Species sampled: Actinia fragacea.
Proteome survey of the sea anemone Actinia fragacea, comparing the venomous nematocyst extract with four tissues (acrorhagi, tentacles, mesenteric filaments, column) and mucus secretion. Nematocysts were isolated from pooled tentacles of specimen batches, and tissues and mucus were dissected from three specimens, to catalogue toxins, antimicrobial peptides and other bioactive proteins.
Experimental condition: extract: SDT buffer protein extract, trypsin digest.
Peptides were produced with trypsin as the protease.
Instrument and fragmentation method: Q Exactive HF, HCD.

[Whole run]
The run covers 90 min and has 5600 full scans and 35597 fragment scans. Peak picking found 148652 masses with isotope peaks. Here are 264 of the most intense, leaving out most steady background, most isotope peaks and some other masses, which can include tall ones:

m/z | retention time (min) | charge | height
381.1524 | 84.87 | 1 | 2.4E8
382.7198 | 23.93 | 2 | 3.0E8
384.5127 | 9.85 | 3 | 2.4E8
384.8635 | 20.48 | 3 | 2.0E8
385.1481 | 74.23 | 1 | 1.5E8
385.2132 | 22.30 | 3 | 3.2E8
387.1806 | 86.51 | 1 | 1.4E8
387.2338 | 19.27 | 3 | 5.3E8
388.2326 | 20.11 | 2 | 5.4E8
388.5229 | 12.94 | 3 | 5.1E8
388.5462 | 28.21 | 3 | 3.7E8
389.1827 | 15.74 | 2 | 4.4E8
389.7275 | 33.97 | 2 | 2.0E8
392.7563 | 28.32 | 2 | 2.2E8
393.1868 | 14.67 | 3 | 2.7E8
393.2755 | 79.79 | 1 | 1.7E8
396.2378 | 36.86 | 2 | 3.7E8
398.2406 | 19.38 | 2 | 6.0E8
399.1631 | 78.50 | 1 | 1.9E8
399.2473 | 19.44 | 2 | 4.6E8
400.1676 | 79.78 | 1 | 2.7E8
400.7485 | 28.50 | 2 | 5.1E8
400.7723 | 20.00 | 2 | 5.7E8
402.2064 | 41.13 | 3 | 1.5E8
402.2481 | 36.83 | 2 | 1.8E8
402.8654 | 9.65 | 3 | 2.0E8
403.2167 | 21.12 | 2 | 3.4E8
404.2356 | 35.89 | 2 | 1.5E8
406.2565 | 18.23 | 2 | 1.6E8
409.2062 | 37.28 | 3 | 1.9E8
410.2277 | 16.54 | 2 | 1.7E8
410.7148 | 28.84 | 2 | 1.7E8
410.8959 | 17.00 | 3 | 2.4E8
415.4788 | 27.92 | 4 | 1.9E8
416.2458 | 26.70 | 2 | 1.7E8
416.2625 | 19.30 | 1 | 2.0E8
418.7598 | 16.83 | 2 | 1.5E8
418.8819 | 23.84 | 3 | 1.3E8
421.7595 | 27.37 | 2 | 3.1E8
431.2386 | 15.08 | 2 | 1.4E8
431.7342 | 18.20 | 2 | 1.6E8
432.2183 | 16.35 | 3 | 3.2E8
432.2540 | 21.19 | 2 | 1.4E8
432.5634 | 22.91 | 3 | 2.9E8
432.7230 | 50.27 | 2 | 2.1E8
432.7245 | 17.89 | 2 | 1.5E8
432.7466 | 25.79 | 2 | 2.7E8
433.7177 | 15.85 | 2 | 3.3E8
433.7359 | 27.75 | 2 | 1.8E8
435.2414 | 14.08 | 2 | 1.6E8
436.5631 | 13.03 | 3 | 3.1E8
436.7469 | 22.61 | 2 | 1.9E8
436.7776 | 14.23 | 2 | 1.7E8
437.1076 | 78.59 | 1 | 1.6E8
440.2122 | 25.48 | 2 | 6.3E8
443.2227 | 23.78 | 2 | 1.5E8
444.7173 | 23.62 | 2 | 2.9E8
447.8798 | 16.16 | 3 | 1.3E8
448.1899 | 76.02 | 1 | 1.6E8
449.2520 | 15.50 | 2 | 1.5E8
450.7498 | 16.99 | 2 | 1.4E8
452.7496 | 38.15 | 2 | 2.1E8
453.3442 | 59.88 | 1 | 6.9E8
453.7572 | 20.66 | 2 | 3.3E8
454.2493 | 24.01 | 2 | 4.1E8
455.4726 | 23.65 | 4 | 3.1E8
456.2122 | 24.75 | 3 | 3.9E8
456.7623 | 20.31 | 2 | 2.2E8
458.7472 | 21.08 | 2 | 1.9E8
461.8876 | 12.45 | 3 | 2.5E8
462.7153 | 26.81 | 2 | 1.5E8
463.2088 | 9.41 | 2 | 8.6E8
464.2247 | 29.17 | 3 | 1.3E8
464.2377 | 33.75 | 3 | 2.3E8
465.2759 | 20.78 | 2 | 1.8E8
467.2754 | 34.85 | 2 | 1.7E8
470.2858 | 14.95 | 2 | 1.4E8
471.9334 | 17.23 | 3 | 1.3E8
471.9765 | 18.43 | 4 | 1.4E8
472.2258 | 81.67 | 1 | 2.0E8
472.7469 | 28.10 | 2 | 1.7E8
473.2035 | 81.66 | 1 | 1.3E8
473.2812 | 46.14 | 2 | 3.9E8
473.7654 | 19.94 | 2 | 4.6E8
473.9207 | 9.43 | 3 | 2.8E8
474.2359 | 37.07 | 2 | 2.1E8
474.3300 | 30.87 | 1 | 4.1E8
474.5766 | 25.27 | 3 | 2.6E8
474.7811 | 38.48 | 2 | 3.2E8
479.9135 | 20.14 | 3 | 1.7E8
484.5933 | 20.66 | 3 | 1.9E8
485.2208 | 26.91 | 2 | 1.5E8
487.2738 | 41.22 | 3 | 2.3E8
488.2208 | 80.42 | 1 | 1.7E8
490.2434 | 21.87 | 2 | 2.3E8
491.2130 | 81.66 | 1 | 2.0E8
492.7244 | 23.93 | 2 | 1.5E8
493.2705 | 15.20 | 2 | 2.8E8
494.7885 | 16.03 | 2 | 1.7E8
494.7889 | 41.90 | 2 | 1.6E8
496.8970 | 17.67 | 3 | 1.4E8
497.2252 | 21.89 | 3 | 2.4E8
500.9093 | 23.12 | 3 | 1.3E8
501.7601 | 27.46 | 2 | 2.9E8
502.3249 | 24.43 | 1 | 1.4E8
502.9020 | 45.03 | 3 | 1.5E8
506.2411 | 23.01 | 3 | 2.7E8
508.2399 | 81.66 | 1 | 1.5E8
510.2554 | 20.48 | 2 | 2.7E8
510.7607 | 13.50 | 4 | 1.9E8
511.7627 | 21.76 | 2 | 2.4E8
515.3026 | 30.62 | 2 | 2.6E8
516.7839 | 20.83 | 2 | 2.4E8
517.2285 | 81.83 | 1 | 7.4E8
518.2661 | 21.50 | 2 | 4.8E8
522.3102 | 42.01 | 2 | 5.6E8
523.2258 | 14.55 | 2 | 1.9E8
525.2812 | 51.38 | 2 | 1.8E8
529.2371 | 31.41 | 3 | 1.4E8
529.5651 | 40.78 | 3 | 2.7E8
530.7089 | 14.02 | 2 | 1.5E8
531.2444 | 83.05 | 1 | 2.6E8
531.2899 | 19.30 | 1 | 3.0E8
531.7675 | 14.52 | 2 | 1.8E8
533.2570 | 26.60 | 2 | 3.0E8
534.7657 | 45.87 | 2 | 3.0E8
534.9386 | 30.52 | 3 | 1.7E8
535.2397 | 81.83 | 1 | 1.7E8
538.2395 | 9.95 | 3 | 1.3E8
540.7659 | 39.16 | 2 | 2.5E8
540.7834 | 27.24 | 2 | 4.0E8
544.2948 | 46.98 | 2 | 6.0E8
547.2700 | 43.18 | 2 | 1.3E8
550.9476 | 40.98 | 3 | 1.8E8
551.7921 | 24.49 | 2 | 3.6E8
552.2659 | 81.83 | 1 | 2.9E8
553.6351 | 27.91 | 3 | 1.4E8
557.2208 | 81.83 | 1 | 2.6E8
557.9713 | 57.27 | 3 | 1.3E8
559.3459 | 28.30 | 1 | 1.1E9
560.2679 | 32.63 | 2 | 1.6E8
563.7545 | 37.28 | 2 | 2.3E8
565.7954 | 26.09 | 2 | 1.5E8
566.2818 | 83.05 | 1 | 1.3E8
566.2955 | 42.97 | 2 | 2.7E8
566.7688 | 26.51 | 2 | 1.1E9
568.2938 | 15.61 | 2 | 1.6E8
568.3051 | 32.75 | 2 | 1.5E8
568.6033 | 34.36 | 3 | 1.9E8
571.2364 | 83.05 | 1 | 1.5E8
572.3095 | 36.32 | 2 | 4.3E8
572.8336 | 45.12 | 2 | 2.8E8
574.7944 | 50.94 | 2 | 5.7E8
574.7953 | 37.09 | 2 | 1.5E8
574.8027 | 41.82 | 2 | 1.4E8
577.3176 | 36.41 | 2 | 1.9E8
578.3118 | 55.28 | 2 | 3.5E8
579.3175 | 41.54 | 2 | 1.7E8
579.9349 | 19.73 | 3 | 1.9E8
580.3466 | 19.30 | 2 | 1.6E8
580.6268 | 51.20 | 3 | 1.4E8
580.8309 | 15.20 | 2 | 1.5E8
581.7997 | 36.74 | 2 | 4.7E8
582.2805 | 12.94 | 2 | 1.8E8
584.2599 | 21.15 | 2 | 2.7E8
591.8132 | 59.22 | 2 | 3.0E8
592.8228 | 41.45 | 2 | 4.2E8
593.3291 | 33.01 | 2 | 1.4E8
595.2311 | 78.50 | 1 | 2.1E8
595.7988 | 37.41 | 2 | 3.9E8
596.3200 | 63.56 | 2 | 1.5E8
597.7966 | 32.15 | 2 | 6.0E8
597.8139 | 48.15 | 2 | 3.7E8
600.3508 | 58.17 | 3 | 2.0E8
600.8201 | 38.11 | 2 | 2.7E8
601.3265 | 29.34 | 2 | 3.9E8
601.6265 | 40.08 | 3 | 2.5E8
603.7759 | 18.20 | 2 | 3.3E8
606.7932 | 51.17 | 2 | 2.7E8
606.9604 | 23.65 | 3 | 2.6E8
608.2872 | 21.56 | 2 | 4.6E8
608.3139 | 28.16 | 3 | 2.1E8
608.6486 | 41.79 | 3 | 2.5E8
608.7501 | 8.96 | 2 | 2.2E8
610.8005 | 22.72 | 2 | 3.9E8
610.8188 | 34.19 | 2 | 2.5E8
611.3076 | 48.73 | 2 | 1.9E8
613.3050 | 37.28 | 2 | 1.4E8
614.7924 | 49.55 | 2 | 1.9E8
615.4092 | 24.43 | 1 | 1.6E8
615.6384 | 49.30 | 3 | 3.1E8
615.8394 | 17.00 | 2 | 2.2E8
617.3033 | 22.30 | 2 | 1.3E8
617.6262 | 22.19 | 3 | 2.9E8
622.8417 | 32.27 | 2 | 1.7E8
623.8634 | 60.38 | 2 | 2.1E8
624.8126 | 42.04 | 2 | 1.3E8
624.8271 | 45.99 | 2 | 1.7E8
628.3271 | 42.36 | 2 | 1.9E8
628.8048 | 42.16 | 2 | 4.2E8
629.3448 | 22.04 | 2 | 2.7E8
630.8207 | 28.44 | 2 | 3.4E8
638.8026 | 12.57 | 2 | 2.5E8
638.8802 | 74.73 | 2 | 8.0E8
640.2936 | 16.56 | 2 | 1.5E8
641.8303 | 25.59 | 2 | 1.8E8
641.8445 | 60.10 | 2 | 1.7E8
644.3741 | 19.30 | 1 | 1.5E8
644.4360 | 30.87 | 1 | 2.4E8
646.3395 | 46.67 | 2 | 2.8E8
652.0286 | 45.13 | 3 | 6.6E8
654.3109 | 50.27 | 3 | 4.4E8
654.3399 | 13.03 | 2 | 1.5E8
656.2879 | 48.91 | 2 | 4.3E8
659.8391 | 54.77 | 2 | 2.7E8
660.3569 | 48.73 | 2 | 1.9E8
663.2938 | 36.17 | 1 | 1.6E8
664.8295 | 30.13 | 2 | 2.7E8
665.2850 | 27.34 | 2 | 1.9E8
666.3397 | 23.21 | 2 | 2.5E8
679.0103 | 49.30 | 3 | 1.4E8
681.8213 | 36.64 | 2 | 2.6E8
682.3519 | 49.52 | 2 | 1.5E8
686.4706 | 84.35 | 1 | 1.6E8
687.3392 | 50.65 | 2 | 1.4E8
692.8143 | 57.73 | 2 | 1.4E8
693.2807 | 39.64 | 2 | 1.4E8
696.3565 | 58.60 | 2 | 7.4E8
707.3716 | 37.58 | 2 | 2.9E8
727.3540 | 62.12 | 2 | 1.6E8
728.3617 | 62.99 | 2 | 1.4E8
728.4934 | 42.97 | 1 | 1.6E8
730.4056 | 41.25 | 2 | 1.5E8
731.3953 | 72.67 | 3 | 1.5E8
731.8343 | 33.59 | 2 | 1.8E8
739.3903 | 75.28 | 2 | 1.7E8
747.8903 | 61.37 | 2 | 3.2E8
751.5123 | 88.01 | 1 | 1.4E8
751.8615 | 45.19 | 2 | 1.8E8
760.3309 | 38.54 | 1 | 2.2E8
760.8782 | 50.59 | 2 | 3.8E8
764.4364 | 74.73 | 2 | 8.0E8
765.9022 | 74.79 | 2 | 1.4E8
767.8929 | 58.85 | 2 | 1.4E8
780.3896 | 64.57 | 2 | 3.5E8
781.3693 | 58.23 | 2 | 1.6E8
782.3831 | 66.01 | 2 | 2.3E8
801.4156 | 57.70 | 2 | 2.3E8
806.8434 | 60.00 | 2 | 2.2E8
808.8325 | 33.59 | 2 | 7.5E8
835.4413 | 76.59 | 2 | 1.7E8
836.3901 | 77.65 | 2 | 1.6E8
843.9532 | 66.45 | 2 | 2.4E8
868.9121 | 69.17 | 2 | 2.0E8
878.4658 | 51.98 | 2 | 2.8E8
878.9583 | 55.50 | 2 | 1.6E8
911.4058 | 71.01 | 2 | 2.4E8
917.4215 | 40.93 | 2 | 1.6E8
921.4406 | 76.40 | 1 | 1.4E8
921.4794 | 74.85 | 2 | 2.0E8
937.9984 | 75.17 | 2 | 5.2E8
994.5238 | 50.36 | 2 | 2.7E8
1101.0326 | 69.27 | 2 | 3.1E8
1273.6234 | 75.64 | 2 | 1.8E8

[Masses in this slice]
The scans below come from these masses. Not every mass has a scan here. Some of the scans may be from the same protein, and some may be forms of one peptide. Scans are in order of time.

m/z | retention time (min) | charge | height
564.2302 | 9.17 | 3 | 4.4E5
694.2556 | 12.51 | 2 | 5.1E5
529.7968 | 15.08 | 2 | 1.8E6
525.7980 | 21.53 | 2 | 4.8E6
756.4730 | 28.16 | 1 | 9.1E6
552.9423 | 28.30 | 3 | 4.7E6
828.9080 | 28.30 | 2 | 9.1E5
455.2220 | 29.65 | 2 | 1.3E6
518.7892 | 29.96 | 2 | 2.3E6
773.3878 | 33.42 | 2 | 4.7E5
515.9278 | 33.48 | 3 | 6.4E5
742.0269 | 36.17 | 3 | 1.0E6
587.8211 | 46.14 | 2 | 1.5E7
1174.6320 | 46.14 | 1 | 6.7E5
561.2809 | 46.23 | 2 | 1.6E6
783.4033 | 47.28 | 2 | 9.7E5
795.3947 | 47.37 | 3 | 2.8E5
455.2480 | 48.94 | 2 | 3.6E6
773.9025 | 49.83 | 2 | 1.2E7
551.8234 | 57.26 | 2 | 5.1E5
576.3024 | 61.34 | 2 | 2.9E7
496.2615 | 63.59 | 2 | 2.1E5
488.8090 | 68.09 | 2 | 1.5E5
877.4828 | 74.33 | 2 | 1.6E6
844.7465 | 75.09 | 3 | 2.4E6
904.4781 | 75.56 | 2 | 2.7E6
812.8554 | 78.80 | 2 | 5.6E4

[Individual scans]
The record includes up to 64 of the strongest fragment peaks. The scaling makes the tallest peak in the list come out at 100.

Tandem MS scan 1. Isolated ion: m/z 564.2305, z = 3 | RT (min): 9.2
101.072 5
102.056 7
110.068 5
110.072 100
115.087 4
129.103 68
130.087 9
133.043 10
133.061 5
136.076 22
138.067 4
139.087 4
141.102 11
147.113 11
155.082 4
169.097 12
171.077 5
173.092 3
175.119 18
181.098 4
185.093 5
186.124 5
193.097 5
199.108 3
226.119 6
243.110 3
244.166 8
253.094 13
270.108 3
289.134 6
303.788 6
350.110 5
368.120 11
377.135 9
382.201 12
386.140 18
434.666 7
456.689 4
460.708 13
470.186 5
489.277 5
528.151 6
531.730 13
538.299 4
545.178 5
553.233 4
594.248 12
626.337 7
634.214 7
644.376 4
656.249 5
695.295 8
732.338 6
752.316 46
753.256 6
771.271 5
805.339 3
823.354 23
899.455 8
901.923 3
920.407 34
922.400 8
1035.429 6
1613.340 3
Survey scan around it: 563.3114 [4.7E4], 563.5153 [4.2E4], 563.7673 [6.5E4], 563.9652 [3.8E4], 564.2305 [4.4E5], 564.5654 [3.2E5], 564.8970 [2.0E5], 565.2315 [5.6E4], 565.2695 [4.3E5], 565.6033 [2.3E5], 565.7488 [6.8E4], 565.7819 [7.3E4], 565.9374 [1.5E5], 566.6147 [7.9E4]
Sequences that fit:
1) HDDC(cam)KDPAGTC(cam)C(cam)VR (0.99)
Explained peaks:
110.072 → imm H
752.316 → y6
920.407 → y8
823.354 → y7
175.119 → y1
386.140 → b6++
253.094 → b2
460.708 → y8++
594.248 → y4
169.097 → int PA
141.102 → int PA-CO
368.120 → b3
133.043 → imm C(cam)
377.135 → b6-H2O++
695.295 → y5
434.666 → b7++
226.119 → int PAG
1035.429 → y9
528.151 → b4
753.256 → b6-H2O
289.134 → int C(cam)K
771.271 → b6
656.249 → b5
470.186 → b8++
350.110 → b3-H2O
805.339 → y7-H2O

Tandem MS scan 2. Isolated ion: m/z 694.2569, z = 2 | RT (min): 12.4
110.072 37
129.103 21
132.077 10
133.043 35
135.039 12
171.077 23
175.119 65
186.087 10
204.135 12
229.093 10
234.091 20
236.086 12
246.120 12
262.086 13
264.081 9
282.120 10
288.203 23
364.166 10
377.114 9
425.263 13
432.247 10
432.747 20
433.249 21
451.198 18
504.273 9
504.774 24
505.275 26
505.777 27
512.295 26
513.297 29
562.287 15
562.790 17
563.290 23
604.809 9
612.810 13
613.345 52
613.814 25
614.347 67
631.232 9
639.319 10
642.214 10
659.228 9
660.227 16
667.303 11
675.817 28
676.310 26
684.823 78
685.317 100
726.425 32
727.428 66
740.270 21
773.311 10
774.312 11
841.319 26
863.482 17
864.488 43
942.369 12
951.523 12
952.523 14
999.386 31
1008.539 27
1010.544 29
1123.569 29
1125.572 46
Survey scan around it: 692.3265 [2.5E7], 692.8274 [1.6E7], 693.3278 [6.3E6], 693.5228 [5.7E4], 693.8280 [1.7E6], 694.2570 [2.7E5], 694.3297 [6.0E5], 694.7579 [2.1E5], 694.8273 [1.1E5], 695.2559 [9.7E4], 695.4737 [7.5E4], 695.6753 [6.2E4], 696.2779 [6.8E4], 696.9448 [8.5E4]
Sequences that fit:
1) (carb)-ANC(cam)GTTC(cam)ESC(cam)GK (0.35)
Explained peaks:
133.043 → imm C(cam)
999.386 → y9
841.319 → y7
129.103 → y1-H2O
740.270 → y6
451.198 → y4
942.369 → y8
204.135 → y2
364.166 → y3
229.093 → b2

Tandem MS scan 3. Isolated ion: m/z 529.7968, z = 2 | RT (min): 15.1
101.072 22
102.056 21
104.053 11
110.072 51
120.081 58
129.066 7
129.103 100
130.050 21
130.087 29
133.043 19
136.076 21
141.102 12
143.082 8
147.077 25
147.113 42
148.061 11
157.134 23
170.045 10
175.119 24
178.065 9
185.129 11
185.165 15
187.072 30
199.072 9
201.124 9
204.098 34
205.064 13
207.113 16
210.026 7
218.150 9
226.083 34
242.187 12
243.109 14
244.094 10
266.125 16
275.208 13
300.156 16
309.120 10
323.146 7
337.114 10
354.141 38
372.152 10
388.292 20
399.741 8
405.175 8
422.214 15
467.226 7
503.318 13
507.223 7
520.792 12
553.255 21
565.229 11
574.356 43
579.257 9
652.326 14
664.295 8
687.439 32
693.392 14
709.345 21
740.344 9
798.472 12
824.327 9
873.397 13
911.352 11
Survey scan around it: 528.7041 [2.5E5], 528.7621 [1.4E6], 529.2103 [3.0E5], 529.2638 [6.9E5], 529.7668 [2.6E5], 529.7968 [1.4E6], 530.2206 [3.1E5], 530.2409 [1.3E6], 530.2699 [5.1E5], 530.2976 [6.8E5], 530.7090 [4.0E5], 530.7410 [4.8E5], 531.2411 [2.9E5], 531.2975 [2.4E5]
Sequences that fit:
1) ENQLADLKK (0.99)
Explained peaks:
129.103 → y1-H2O
574.356 → y5
147.113 → y1
354.141 → b3-H2O
226.083 → b2-H2O
687.439 → y6
130.087 → y1-NH3
101.072 → imm Q
102.056 → a1
388.292 → y3
300.156 → int LAD
503.318 → y4
275.208 → y2
520.792 → prec-H2O++
798.472 → y7-NH3
244.094 → b2
372.152 → b3
399.741 → y7-NH3++
467.226 → b4-H2O

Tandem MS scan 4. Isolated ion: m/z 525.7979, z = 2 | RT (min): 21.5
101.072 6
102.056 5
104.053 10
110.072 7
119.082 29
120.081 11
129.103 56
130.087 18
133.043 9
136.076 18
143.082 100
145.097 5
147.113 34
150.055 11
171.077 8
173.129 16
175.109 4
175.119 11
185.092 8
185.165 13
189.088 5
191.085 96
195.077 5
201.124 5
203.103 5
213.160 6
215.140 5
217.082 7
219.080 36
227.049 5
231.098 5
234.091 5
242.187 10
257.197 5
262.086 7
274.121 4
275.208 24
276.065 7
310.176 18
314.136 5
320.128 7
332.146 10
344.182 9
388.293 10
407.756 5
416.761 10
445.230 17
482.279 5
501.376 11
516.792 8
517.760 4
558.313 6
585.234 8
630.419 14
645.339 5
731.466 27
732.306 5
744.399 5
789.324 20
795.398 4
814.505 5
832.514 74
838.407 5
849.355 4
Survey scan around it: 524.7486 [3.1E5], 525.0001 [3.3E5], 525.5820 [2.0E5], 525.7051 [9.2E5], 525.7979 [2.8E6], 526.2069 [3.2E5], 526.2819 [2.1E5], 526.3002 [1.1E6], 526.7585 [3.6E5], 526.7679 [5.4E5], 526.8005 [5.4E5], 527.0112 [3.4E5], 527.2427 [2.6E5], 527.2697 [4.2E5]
Sequences that fit:
1) SMTTELLKK (0.99)
Explained peaks:
191.085 → a2
832.514 → y7
129.103 → y1-H2O
219.080 → b2
147.113 → y1
731.466 → y6
275.208 → y2
130.087 → y1-NH3
445.230 → int TTEL
630.419 → y5
501.376 → y4
416.761 → y7++
104.053 → imm M
242.187 → int LK
332.146 → int TTE
388.293 → y3
344.182 → int TEL
516.792 → prec-H2O++
185.092 → int TT-H2O
320.128 → b3
257.197 → y2-H2O
203.103 → int TT
102.056 → imm E
314.136 → int TTE-H2O
482.279 → y8++
814.505 → y7-H2O
231.098 → int TE
407.756 → y7-H2O++
175.109 → int TT-CO

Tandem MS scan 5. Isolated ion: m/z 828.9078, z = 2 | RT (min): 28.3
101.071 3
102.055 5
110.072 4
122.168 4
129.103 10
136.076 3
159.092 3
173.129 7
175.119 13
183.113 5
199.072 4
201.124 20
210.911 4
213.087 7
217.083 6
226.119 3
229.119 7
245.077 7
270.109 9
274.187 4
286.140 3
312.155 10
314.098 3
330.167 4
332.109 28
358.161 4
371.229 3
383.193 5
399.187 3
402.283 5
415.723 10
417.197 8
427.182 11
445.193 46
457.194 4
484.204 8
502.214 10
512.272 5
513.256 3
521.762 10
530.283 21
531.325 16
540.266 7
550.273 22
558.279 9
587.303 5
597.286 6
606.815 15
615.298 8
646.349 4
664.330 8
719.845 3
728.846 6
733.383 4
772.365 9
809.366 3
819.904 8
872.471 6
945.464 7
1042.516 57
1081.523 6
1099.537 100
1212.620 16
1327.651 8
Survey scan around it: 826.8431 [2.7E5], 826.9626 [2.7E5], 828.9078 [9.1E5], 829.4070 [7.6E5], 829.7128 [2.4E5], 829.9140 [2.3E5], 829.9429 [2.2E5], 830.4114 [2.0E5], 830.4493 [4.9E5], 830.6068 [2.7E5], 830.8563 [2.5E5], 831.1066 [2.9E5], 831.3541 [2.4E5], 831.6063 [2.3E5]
Sequences that fit:
1) LSEDLGPDPSDEKVR (0.99)
Explained peaks:
1099.537 → y10
1042.516 → y9
445.193 → b4
332.109 → int SED
550.273 → y10++
530.283 → a5
201.124 → b2
531.325 → y4
1212.620 → y11
606.815 → y11++
175.119 → y1
427.182 → b4-H2O
312.155 → b3-H2O
521.762 → y9++
415.723 → y7++
772.365 → y14++
270.109 → int GPD
558.279 → b5
664.330 → y12++
615.298 → b6
417.197 → a4
1327.651 → y12
819.904 → prec-H2O++
245.077 → int ED
173.129 → a2
213.087 → int PD
540.266 → b5-H2O
229.119 → int DL
945.464 → y8
728.846 → y13++
597.286 → b6-H2O
217.083 → int SE
1081.523 → y10-H2O
183.113 → b2-H2O
402.283 → y3
383.193 → int DLGP
102.055 → imm E
587.303 → a6
330.167 → b3
358.161 → int EDL
274.187 → y2
733.383 → y6
646.349 → y5
199.072 → int SE-H2O
286.140 → int DLG
314.098 → int SED-H2O
719.845 → y13-H2O++
809.366 → b8-H2O

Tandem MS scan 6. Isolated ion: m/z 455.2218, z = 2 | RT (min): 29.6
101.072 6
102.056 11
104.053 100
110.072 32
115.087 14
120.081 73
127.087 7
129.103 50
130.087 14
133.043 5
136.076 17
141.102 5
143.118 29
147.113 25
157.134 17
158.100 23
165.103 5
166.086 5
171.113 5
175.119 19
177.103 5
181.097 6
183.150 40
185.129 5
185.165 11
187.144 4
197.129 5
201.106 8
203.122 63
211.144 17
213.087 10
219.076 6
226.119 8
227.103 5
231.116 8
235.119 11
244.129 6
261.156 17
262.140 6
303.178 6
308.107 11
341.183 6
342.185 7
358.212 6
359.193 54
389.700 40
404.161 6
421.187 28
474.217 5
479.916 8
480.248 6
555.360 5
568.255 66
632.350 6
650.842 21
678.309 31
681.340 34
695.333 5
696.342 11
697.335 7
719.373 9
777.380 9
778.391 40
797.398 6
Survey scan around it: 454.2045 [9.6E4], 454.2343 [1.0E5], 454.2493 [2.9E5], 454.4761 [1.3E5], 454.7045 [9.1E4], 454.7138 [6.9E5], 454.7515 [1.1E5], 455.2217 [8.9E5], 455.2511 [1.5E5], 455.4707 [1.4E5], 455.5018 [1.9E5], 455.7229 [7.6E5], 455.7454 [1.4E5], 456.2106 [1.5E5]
Sequences that fit:
1) MPLFC(cam)NK (0.99)
Explained peaks:
104.053 → imm M
120.081 → imm F
568.255 → y4
129.103 → y1-H2O
389.700 → y6++
778.391 → y6
183.150 → int PL-CO
681.340 → y5
421.187 → y3
147.113 → y1
211.144 → int PL
261.156 → y2
130.087 → y1-NH3
308.107 → int FC(cam)
201.106 → a2
342.185 → b3
404.161 → y3-NH3
244.129 → y2-NH3
358.212 → int PLF
133.043 → imm C(cam)

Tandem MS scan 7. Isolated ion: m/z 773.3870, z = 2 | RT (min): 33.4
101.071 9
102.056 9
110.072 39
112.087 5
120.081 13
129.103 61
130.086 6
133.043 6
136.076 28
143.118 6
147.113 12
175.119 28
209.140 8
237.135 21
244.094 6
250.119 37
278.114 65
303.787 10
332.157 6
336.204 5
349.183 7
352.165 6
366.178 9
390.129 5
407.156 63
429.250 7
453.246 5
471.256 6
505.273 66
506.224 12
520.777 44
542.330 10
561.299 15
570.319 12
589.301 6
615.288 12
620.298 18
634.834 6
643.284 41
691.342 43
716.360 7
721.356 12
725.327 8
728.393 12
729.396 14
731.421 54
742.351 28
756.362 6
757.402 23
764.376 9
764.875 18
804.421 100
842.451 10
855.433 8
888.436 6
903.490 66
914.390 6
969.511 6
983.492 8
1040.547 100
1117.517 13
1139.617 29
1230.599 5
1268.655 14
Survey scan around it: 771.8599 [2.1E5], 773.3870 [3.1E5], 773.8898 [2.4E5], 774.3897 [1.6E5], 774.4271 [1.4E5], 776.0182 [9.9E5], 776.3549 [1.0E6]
Sequences that fit:
1) NYEVHVLADGVSSR (0.99)
Explained peaks:
804.421 → y8
1040.547 → y10
505.273 → y5
903.490 → y9
278.114 → b2
407.156 → b3
520.777 → y10++
691.342 → y7
643.284 → b5
110.072 → imm H
250.119 → a2
1139.617 → y11
136.076 → imm Y
175.119 → y1
742.351 → b6
237.135 → int VH
620.298 → y6
764.875 → prec-NH3++
1268.655 → y12
506.224 → b4
615.288 → a5
102.056 → imm E
764.376 → prec-H2O++
366.178 → int EVH
209.140 → int VH-CO
725.327 → b6-NH3
855.433 → b7
349.183 → y3
716.360 → y13++
332.157 → y3-NH3
244.094 → int ADG
634.834 → y12++
390.129 → b3-NH3
112.087 → imm R-NH3
336.204 → int VHV

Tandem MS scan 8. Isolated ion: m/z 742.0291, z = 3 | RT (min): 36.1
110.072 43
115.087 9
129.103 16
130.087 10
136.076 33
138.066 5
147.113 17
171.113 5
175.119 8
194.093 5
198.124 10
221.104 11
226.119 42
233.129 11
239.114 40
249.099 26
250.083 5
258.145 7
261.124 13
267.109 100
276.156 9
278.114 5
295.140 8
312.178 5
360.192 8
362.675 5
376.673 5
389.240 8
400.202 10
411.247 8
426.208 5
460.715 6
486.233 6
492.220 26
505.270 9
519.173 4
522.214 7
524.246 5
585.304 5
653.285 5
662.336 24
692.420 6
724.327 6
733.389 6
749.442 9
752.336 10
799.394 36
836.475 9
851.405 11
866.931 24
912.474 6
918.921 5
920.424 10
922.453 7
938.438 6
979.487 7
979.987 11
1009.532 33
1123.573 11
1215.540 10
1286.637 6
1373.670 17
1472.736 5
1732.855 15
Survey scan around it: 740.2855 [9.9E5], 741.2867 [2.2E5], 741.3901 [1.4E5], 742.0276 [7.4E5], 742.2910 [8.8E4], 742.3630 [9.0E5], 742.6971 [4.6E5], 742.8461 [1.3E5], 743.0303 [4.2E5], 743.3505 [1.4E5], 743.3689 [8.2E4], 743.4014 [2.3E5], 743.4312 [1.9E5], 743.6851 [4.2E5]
Sequences that fit:
1) HEPQPYVSYNPIHGTDIEK (0.99)
Explained peaks:
267.109 → b2
110.072 → imm H
226.119 → int PQ
239.114 → a2
799.394 → y7
1009.532 → y9
136.076 → imm Y
249.099 → b2-H2O
492.220 → b4
662.336 → y6
866.931 → y15++
147.113 → y1
1373.670 → y12
129.103 → y1-H2O
1732.855 → y15
261.124 → int PY
233.129 → int PY-CO
979.987 → y17++ M+1
851.405 → b7
1123.573 → y10
1215.540 → b10
198.124 → int PQ-CO
400.202 → y7++
752.336 → b6
130.087 → y1-NH3
920.424 → b8-H2O
505.270 → y9++
276.156 → y2
360.192 → int PYV
389.240 → y3
295.140 → b5++
979.487 → y17++
922.453 → y16-NH3++
258.145 → y2-H2O
724.327 → int PYVSYN
938.438 → b8
460.715 → b8-H2O++
486.233 → int PQPY
1286.637 → y11
912.474 → y8
585.304 → int PQPYV
376.673 → b6++
1472.736 → y13
278.114 → int YN
426.208 → b7++

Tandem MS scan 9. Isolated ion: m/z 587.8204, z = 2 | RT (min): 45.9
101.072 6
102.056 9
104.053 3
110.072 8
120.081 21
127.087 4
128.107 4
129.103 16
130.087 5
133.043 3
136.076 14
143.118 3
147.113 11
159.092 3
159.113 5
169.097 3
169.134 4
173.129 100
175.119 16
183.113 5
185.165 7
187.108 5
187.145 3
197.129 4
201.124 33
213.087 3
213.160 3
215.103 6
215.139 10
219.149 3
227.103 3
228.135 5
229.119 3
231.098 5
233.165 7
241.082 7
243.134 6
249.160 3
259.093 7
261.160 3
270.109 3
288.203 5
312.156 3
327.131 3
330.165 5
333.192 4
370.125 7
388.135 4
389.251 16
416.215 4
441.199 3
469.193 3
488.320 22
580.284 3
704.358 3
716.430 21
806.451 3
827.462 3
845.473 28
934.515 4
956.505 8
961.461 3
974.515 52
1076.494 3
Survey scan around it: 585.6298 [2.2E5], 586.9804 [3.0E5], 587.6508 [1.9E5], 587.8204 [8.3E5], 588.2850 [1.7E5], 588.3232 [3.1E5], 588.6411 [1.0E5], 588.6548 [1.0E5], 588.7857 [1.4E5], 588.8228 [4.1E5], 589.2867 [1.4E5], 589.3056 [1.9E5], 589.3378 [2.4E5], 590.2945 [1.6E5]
Sequences that fit:
1) SIEEEVVTLR (0.98)
Explained peaks:
173.129 → a2
974.515 → y8
201.124 → b2
845.473 → y7
488.320 → y4
716.430 → y6
389.251 → y3
175.119 → y1
215.139 → int TL
102.056 → imm E
956.505 → y8-H2O
241.082 → int EE-H2O
259.093 → int EE
370.125 → int EEE-H2O
243.134 → int IE
183.113 → b2-H2O
231.098 → int EE-CO
288.203 → y2
330.165 → b3
197.129 → int TL-H2O
388.135 → int EEE
441.199 → b4-H2O
229.119 → int EV
312.156 → b3-H2O
827.462 → y7-H2O
187.145 → int TL-CO

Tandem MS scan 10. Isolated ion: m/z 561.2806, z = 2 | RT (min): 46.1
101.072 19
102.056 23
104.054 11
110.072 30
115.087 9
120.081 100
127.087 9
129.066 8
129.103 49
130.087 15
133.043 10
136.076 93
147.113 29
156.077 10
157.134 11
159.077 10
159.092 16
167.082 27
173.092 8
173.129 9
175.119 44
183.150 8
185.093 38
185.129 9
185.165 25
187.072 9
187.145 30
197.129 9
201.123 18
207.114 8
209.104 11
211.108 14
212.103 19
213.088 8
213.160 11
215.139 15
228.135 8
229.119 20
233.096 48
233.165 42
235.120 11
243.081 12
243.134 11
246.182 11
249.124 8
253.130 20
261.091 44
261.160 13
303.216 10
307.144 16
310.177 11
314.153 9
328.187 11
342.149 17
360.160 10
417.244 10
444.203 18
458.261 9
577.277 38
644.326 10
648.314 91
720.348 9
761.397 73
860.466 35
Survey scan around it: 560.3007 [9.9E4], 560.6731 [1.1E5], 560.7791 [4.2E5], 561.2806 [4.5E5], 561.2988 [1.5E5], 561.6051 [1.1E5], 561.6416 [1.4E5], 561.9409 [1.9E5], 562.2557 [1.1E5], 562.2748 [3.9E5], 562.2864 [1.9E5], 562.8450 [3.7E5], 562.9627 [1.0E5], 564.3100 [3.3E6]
Sequences that fit:
1) EMVLAC(cam)LER via the M+1 peak (0.99)
Explained peaks:
648.314 → y5
761.397 → y6
233.096 → a2
175.119 → y1
261.091 → b2
577.277 → y4
860.466 → y7
102.056 → a1
342.149 → b3-H2O
243.081 → b2-H2O
104.054 → imm M
417.244 → y3
360.160 → b3
133.043 → imm C(cam)

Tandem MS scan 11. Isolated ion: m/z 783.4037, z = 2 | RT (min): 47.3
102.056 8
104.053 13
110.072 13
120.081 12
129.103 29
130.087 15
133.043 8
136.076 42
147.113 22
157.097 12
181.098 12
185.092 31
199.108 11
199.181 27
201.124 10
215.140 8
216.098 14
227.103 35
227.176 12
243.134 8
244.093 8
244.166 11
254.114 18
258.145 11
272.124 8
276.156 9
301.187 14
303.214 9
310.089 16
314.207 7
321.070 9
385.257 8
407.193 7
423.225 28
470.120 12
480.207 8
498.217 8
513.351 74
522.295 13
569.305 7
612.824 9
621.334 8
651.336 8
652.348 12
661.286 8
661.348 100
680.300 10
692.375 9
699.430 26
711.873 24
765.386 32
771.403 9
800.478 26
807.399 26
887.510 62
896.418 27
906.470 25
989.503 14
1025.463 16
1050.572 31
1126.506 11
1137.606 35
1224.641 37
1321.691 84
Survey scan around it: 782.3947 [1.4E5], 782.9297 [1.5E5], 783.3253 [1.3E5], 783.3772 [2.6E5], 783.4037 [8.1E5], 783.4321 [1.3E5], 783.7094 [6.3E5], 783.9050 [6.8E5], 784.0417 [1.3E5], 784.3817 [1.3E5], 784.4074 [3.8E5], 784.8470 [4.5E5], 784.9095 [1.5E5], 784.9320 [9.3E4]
Sequences that fit:
1) (ac)-TTPSSYSTWPIRK (0.99)
Explained peaks:
661.348 → y11++
1321.691 → y11
513.351 → y4
887.510 → y7
136.076 → imm Y
1224.641 → y10
227.103 → b2-H2O
1137.606 → y9
1050.572 → y8
185.092 → int PS
129.103 → y1-H2O
800.478 → y6
699.430 → y5
711.873 → y12++
147.113 → y1
254.114 → int PSS-H2O
130.087 → y1-NH3
181.098 → int TP-H2O
157.097 → int PS-CO
652.348 → y11-H2O++
199.108 → int TP
612.824 → y10++
303.214 → y2
272.124 → int PSS
661.286 → b6-H2O
498.217 → b5-H2O
569.305 → y9++

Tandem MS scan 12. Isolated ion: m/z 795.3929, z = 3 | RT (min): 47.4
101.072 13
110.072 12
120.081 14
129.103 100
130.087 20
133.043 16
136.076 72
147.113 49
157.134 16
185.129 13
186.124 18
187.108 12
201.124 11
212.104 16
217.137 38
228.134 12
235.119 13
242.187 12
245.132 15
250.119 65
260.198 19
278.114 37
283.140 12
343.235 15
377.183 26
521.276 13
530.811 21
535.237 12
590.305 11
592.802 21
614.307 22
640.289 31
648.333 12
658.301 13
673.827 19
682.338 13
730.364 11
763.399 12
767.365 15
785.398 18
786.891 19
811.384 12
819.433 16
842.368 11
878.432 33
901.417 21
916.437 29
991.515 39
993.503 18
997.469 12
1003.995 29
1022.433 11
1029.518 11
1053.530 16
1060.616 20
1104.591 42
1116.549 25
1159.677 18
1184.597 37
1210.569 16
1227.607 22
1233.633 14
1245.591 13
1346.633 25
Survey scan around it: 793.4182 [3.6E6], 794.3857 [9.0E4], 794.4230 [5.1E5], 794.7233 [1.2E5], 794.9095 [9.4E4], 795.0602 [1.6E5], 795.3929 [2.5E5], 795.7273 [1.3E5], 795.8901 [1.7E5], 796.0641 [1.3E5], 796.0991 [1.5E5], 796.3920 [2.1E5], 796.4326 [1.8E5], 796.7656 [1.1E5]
Sequences that fit:
1) NYVKQC(cam)DNQK(me)TLDELC(cam)TIK (0.55)
2) NYVKQC(cam)D(me)NQKTLDELC(cam)TIK (0.30)
3) NYVK(me)QC(cam)DNQKTLDELC(cam)TIK (0.05)
Explained peaks for the first candidate:
129.103 → y1-H2O
136.076 → imm Y
250.119 → a2
147.113 → y1
991.515 → y8
278.114 → b2
878.432 → y7
377.183 → b3
130.087 → y1-NH3
260.198 → y2
133.043 → imm C(cam)
343.235 → y3-H2O
521.276 → y4
101.072 → imm Q
763.399 → y6
242.187 → y2-H2O
811.384 → b13++
1022.433 → b8

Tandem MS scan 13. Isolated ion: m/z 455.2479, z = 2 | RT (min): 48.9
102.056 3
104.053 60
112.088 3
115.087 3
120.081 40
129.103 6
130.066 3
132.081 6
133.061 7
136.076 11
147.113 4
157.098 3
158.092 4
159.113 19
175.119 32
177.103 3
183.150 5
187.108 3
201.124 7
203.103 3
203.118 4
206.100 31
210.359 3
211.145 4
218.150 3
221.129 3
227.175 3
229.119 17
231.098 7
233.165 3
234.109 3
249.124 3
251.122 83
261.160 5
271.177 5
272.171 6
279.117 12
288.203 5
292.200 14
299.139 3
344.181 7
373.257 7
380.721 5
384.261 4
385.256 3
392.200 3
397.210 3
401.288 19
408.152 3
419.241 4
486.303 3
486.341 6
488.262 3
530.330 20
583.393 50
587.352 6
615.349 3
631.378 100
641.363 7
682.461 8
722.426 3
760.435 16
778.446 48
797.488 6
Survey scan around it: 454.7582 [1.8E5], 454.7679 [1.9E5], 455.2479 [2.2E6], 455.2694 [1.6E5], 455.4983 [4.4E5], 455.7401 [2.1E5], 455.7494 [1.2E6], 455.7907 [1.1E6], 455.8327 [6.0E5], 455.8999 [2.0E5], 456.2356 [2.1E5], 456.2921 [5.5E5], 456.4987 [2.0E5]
Sequences that fit:
1) MFTELLR (0.99)
Explained peaks:
631.378 → y5
251.122 → a2
104.053 → imm M
778.446 → y6
120.081 → imm F
175.119 → y1
530.330 → y4
401.288 → y3
760.435 → y6-H2O
279.117 → b2
231.098 → int TE
344.181 → int TEL
271.177 → y2-NH3
288.203 → y2
380.721 → y6-H2O++
384.261 → y3-NH3
158.092 → y1-NH3
249.124 → int FT
203.103 → int TE-CO
227.175 → int LL
112.088 → imm R-NH3
221.129 → int FT-CO
102.056 → imm E
Probably co-isolated: LDVPIVVR [z=2] - b2 229.119, y3 373.257, y4 486.341, y5 583.393, y6 682.461, y7 797.488

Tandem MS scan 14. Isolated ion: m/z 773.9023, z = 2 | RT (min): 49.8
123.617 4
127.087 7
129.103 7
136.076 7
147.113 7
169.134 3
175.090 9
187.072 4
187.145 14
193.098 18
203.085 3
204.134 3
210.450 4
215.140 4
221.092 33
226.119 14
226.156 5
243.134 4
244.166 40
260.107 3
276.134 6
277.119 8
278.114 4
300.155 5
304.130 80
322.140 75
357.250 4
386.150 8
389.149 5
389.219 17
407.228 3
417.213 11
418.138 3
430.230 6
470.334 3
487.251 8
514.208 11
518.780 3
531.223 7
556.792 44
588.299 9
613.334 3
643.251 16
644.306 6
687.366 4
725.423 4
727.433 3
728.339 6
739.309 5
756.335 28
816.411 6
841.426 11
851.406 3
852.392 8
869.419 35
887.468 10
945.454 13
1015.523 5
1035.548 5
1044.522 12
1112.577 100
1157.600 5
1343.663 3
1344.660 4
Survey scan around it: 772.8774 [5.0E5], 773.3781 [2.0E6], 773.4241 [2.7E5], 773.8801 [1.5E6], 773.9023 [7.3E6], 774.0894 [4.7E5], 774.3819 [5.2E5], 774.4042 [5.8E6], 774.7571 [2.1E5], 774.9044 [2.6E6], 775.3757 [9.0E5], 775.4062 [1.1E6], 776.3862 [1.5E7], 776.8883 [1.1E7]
Sequences that fit:
1) GYTIPQC(cam)QELLPK (0.99)
Explained peaks:
1112.577 → y9
304.130 → b3-H2O
322.140 → b3
556.792 → y9++
244.166 → y2
221.092 → b2
756.335 → int PQC(cam)QEL
193.098 → a2
643.251 → int PQC(cam)QE
187.145 → int TI-CO
226.119 → int PQ
417.213 → b4-H2O
514.208 → int PQC(cam)Q
887.468 → y7
386.150 → int PQC(cam)
136.076 → imm Y
531.223 → int C(cam)QEL
129.103 → y1-H2O
147.113 → y1
1015.523 → y8
226.156 → y2-H2O
357.250 → y3
215.140 → int TI
243.134 → int EL
613.334 → y10++
418.138 → int C(cam)QE
727.433 → y6
470.334 → y4

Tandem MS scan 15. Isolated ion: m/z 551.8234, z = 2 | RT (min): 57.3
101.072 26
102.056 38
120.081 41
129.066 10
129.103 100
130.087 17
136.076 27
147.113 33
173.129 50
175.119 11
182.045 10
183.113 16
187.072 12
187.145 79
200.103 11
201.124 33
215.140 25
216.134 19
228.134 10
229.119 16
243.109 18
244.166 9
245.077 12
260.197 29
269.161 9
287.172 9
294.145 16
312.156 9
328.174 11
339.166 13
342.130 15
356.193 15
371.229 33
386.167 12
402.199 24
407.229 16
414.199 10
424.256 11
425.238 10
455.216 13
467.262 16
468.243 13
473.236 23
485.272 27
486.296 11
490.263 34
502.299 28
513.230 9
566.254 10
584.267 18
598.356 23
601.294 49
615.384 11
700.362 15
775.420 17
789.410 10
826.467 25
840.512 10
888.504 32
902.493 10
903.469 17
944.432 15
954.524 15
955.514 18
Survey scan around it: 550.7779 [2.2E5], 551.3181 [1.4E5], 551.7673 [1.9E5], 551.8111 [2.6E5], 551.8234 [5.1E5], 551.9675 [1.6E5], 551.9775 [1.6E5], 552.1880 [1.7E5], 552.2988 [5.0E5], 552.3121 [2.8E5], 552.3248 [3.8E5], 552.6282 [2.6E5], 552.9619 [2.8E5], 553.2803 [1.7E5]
Sequences that fit:
1) TILSELGEIK (0.65)
Explained peaks:
129.103 → y1-H2O
187.145 → a2
102.056 → imm E
371.229 → y3-H2O
147.113 → y1
888.504 → y8
260.197 → y2
215.140 → b2
130.087 → y1-NH3
775.420 → y7

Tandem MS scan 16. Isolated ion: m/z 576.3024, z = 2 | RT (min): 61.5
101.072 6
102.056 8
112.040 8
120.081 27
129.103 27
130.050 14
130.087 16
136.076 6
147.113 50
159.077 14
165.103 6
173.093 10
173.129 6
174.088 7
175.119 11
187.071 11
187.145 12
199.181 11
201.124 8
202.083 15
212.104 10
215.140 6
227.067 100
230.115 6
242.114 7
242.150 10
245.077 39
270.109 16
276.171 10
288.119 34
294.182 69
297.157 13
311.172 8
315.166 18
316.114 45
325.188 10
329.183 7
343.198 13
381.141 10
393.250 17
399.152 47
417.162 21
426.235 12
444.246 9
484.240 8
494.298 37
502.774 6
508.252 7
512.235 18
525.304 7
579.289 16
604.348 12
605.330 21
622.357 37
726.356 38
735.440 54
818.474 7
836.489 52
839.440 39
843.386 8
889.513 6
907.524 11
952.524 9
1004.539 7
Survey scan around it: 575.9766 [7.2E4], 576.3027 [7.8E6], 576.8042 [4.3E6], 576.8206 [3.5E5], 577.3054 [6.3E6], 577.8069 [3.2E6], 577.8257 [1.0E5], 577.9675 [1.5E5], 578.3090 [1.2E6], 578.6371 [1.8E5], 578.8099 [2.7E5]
Sequences that fit: none found

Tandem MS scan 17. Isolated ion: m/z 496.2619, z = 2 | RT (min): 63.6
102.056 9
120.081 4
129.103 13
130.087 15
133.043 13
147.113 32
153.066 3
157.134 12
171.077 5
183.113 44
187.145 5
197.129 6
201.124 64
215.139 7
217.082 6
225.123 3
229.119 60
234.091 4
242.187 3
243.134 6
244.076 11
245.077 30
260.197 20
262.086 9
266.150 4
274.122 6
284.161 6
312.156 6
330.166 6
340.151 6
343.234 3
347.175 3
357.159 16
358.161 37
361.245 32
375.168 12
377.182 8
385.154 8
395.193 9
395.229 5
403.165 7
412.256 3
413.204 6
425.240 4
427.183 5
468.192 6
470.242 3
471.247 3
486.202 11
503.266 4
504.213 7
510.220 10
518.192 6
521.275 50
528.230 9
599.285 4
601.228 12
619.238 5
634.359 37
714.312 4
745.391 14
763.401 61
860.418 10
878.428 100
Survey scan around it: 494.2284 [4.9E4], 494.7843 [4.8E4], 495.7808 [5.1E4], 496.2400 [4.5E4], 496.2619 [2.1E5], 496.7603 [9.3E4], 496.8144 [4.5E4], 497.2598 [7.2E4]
Sequences that fit:
1) LDELC(cam)TIK (0.99)
Explained peaks:
878.428 → y7
201.124 → a2
763.401 → y6
229.119 → b2
521.275 → y4
634.359 → y5
358.161 → b3
361.245 → y3
147.113 → y1
245.077 → int DE
260.197 → y2
357.159 → int LC(cam)T-H2O
130.087 → y1-NH3
745.391 → y6-H2O
129.103 → y1-H2O
133.043 → imm C(cam)
375.168 → int LC(cam)T
244.076 → int C(cam)T-H2O
860.418 → y7-H2O
102.056 → imm E
262.086 → int C(cam)T
385.154 → int ELC(cam)-H2O
215.139 → int TI
403.165 → int ELC(cam)
504.213 → int ELC(cam)T
274.122 → int LC(cam)
518.192 → int DELC(cam)
197.129 → int TI-H2O
217.082 → int DE-CO
330.166 → a3
243.134 → int EL
340.151 → b3-H2O
187.145 → int TI-CO
714.312 → b6-H2O
234.091 → int C(cam)T-CO
503.266 → y4-H2O
471.247 → b4
225.123 → int EL-H2O
242.187 → y2-H2O
343.234 → y3-H2O

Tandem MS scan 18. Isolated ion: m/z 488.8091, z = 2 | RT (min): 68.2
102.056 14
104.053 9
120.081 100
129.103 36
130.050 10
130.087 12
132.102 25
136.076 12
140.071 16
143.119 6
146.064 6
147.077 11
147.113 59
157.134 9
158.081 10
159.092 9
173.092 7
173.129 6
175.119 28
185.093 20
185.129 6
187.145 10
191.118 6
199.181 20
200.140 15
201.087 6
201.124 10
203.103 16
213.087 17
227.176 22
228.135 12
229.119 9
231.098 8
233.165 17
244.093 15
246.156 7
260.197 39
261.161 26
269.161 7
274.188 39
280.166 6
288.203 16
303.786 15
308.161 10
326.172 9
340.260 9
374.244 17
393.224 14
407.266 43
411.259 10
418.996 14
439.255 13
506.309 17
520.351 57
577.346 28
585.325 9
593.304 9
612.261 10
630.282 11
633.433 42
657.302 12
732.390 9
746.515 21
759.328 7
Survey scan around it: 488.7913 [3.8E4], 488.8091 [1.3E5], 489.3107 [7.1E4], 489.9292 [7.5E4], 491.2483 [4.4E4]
Sequences that fit:
1) ETLLLFLK (0.90)
2) ETLILFLK (0.10)
Explained peaks for the first candidate:
120.081 → imm F
147.113 → y1
520.351 → y4
407.266 → y3
633.433 → y5
260.197 → y2
129.103 → y1-H2O
261.161 → int LF
227.176 → int LL
746.515 → y6
199.181 → int LL-CO
233.165 → int LF-CO
374.244 → int LLF
213.087 → b2-H2O
203.103 → a2
102.056 → a1
439.255 → b4-H2O
130.087 → y1-NH3
326.172 → b3-H2O
340.260 → int LLL
231.098 → b2

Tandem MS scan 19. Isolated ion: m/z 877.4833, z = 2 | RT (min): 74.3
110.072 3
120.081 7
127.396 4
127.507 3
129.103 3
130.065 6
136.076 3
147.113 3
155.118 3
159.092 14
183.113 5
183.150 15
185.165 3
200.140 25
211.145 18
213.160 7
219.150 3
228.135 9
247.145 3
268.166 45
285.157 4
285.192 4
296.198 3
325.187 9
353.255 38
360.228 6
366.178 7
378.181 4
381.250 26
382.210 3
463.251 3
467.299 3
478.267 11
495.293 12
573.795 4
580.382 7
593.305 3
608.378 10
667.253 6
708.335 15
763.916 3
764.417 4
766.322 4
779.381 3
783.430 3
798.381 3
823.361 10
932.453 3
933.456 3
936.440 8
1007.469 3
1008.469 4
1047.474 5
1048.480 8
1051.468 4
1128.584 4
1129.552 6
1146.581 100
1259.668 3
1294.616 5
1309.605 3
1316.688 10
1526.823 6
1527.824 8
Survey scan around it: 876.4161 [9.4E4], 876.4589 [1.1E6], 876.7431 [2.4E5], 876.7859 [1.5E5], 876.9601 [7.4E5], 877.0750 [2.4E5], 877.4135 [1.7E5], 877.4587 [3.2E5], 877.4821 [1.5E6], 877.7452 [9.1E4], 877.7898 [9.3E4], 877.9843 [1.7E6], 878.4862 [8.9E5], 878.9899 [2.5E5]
Sequences that fit:
1) NLPLGIPLIDGGMNTTK (0.99)
Explained peaks:
1146.581 → y11
268.166 → int PLG
381.250 → int LPLG
200.140 → a2
211.145 → int LP
708.335 → y7
183.150 → int LP-CO
495.293 → b5
478.267 → b5-NH3
823.361 → y8
1316.688 → y13
608.378 → b6
228.135 → b2
325.187 → b3
936.440 → y9
1527.824 → y15 M+1
580.382 → a6
1526.823 → y15
1129.552 → y11-NH3
573.795 → y11++
764.417 → y15++ M+1
147.113 → y1
467.299 → a5
463.251 → y4
763.916 → y15++
1259.668 → y12
129.103 → y1-H2O

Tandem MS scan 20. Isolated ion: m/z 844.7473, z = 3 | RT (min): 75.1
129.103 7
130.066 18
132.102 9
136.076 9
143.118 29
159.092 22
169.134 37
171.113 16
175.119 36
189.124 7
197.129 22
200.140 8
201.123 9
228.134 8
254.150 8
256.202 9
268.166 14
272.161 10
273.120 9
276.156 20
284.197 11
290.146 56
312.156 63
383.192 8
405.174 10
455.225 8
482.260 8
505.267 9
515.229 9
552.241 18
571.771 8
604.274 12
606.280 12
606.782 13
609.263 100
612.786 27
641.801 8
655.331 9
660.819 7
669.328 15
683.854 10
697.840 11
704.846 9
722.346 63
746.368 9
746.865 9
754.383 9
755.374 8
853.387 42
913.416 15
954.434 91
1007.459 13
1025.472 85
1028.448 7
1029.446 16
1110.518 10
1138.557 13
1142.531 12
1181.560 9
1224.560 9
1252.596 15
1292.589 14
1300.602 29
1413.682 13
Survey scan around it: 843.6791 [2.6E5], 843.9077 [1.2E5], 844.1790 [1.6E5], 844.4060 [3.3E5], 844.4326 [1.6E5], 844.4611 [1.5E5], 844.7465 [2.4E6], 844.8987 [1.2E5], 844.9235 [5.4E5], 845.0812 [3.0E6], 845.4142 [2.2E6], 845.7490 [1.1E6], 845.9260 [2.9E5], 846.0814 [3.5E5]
Sequences that fit:
1) VAPVDPNKDWSANLATMLGFDDR (0.99)
Explained peaks:
609.263 → y5
954.434 → y8
1025.472 → y9
312.156 → int PVD
722.346 → y6
290.146 → y2
853.387 → y7
169.134 → int PV-CO
175.119 → y1
143.118 → a2
197.129 → int PV
159.092 → imm W
552.241 → y4
171.113 → b2
1252.596 → y11
268.166 → b3
1007.459 → y9-H2O
1138.557 → y10
697.840 → b13++
405.174 → y3
273.120 → y2-NH3
754.383 → b14++
1181.560 → y21++
383.192 → int APVD
200.140 → int NL-CO
228.134 → int NL
455.225 → int DPNK
482.260 → b5

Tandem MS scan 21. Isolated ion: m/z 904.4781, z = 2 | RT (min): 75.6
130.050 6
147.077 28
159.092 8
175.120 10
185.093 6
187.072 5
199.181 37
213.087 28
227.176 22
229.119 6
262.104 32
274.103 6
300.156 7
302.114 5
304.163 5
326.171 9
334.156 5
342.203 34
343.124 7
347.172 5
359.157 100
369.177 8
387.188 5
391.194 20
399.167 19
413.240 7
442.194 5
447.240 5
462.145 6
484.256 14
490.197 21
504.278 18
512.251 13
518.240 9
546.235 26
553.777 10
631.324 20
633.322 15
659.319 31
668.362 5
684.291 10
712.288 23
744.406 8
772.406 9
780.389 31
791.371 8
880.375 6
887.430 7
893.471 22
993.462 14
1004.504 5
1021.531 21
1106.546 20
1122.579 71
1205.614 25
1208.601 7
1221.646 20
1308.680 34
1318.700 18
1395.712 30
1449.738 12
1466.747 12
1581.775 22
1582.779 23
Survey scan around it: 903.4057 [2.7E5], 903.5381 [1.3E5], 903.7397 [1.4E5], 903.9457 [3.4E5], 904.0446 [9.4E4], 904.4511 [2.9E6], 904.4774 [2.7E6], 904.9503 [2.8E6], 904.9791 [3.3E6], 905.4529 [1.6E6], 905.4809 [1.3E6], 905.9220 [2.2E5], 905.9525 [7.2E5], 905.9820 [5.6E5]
Sequences that fit:
1) LLDASSVTQLFELSER (0.99)
Explained peaks:
1122.579 → y9
199.181 → a2
342.203 → b3
1308.680 → y11
780.389 → y6
1395.712 → y12
1582.779 → y14 M+1
893.471 → y7
227.176 → b2
1581.775 → y14
1021.531 → y8
391.194 → y3
1221.646 → y10
504.278 → y4
633.322 → y5
1466.747 → y13
175.120 → y1
300.156 → int LDA
413.240 → b4
229.119 → int LD
274.103 → int DAS
187.072 → int DA
304.163 → y2
387.188 → int LDAS
1004.504 → y8-NH3
668.362 → b7-H2O
Probably co-isolated: C(cam)WDLHPAILVIMPDQ [z=2] - y1 147.077, y2 262.104, y3 359.157, b3 462.145, y4 490.197, b5 712.288, b7 880.375, b8 993.462, b9 1106.546, b10 1205.614, b11 1318.700, b12 1449.738

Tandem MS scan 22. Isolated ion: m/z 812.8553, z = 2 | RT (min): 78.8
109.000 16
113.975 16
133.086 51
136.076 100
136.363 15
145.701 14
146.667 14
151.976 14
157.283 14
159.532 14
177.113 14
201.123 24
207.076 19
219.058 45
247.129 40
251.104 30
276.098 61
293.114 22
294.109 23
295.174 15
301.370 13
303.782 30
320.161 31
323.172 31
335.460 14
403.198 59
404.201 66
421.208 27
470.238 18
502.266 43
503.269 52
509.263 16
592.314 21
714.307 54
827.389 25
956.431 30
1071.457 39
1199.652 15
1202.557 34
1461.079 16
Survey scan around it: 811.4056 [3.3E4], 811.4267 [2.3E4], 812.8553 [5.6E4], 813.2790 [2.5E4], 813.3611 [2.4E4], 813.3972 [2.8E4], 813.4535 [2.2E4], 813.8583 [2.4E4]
Sequences that fit: no confident match

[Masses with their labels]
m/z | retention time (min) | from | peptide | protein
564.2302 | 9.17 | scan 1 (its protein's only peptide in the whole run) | HDDC(cam)KDPAGTC(cam)C(cam)VR | Dickkopf-related protein 3-like (A0A6P8I4F2) (rests on one peptide)
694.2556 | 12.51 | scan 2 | (carb)-ANC(cam)GTTC(cam)ESC(cam)GK (only a guess) | Uncharacterized protein ZK643.6-like (A0A6P8I9R6), if the peptide is right
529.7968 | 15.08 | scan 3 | ENQLADLKK | Tumor protein D54-like isoform X2 (A0A6P8HK14)
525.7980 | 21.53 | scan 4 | SMTTELLKK | Citrate synthase (A0A6P8HZ75)
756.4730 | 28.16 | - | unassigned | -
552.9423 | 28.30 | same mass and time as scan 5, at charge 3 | LSEDLGPDPSDEKVR | Citrate synthase (A0A6P8HZ75)
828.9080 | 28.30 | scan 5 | LSEDLGPDPSDEKVR | Citrate synthase (A0A6P8HZ75)
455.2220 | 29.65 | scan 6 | MPLFC(cam)NK | Uncharacterized protein LOC116306451 (A0A6P8J2T4)
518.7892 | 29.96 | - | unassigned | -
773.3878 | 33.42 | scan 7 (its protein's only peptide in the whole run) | NYEVHVLADGVSSR | Isochorismatase domain-containing protein 1-like (A0A6P8I4K3) (rests on one peptide)
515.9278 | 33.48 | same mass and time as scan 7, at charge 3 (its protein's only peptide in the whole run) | NYEVHVLADGVSSR | Isochorismatase domain-containing protein 1-like (A0A6P8I4K3) (rests on one peptide)
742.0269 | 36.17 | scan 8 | HEPQPYVSYNPIHGTDIEK | Uncharacterized protein LOC116306451 (A0A6P8J2T4)
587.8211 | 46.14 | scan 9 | SIEEEVVTLR | Tumor protein D54-like isoform X2 (A0A6P8HK14)
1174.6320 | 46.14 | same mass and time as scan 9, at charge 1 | SIEEEVVTLR | Tumor protein D54-like isoform X2 (A0A6P8HK14)
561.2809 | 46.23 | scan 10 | EMVLAC(cam)LER via the M+1 peak | Uncharacterized protein LOC116306451 (A0A6P8J2T4)
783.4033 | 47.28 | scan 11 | (ac)-TTPSSYSTWPIRK | Uncharacterized protein LOC116306451 (A0A6P8J2T4)
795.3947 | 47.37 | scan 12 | NYVKQC(cam)DNQK(me)TLDELC(cam)TIK (site uncertain) | Uncharacterized protein ZK643.6-like (A0A6P8I9R6)
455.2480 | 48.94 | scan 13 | MFTELLR | Citrate synthase (A0A6P8HZ75)
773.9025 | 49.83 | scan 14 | GYTIPQC(cam)QELLPK | Citrate synthase (A0A6P8HZ75)
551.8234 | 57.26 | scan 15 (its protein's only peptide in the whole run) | TILSELGEIK (uncertain) | Ribosome-recycling factor, mitochondrial (A0A6P8IGE9), if the peptide is right (rests on one peptide)
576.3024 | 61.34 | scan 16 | unassigned | -
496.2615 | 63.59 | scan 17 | LDELC(cam)TIK | Uncharacterized protein ZK643.6-like (A0A6P8I9R6)
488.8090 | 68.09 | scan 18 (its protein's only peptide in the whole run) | ETLLLFLK | von Willebrand factor A domain-containing protein 5B1-like isoform X1 (A0A6P8IKL1) (rests on one peptide)
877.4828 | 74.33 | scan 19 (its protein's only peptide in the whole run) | NLPLGIPLIDGGMNTTK | NADH dehydrogenase [ubiquinone] 1 alpha subcomplex subunit 9, mitochondrial (A0A6P8JF47) (rests on one peptide)
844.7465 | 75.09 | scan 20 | VAPVDPNKDWSANLATMLGFDDR | Citrate synthase (A0A6P8HZ75)
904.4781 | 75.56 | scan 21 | LLDASSVTQLFELSER | Proteasome subunit alpha type (A0A6P8HSN0)
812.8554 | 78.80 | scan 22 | unassigned | -

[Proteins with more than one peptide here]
- Scans 3 and 9: 2 peptides of Tumor protein D54-like isoform X2 (LOC116290092, A0A6P8HK14, Actinia tenebrosa). These scans cover residues 50-59 and 66-74 of its 209 residues.
- Scans 4, 5, 13, 14 and 20: 5 peptides of Citrate synthase (LOC116294454, A0A6P8HZ75, Actinia tenebrosa). These scans cover residues 103-115, 234-263, 322-336 and 458-466 of its 470 residues.
- Scans 6, 8, 10 and 11: 4 peptides of Uncharacterized protein LOC116306451 (LOC116306451, A0A6P8J2T4, Actinia tenebrosa). These scans cover residues 2-14, 27-45, 134-140 and 142-150 of its 287 residues.
- Scans 12 and 17: 2 peptides of Uncharacterized protein ZK643.6-like (LOC116300132, A0A6P8I9R6, Actinia tenebrosa). These scans cover residues 122-140 of its 158 residues. Scan 2 may belong here too.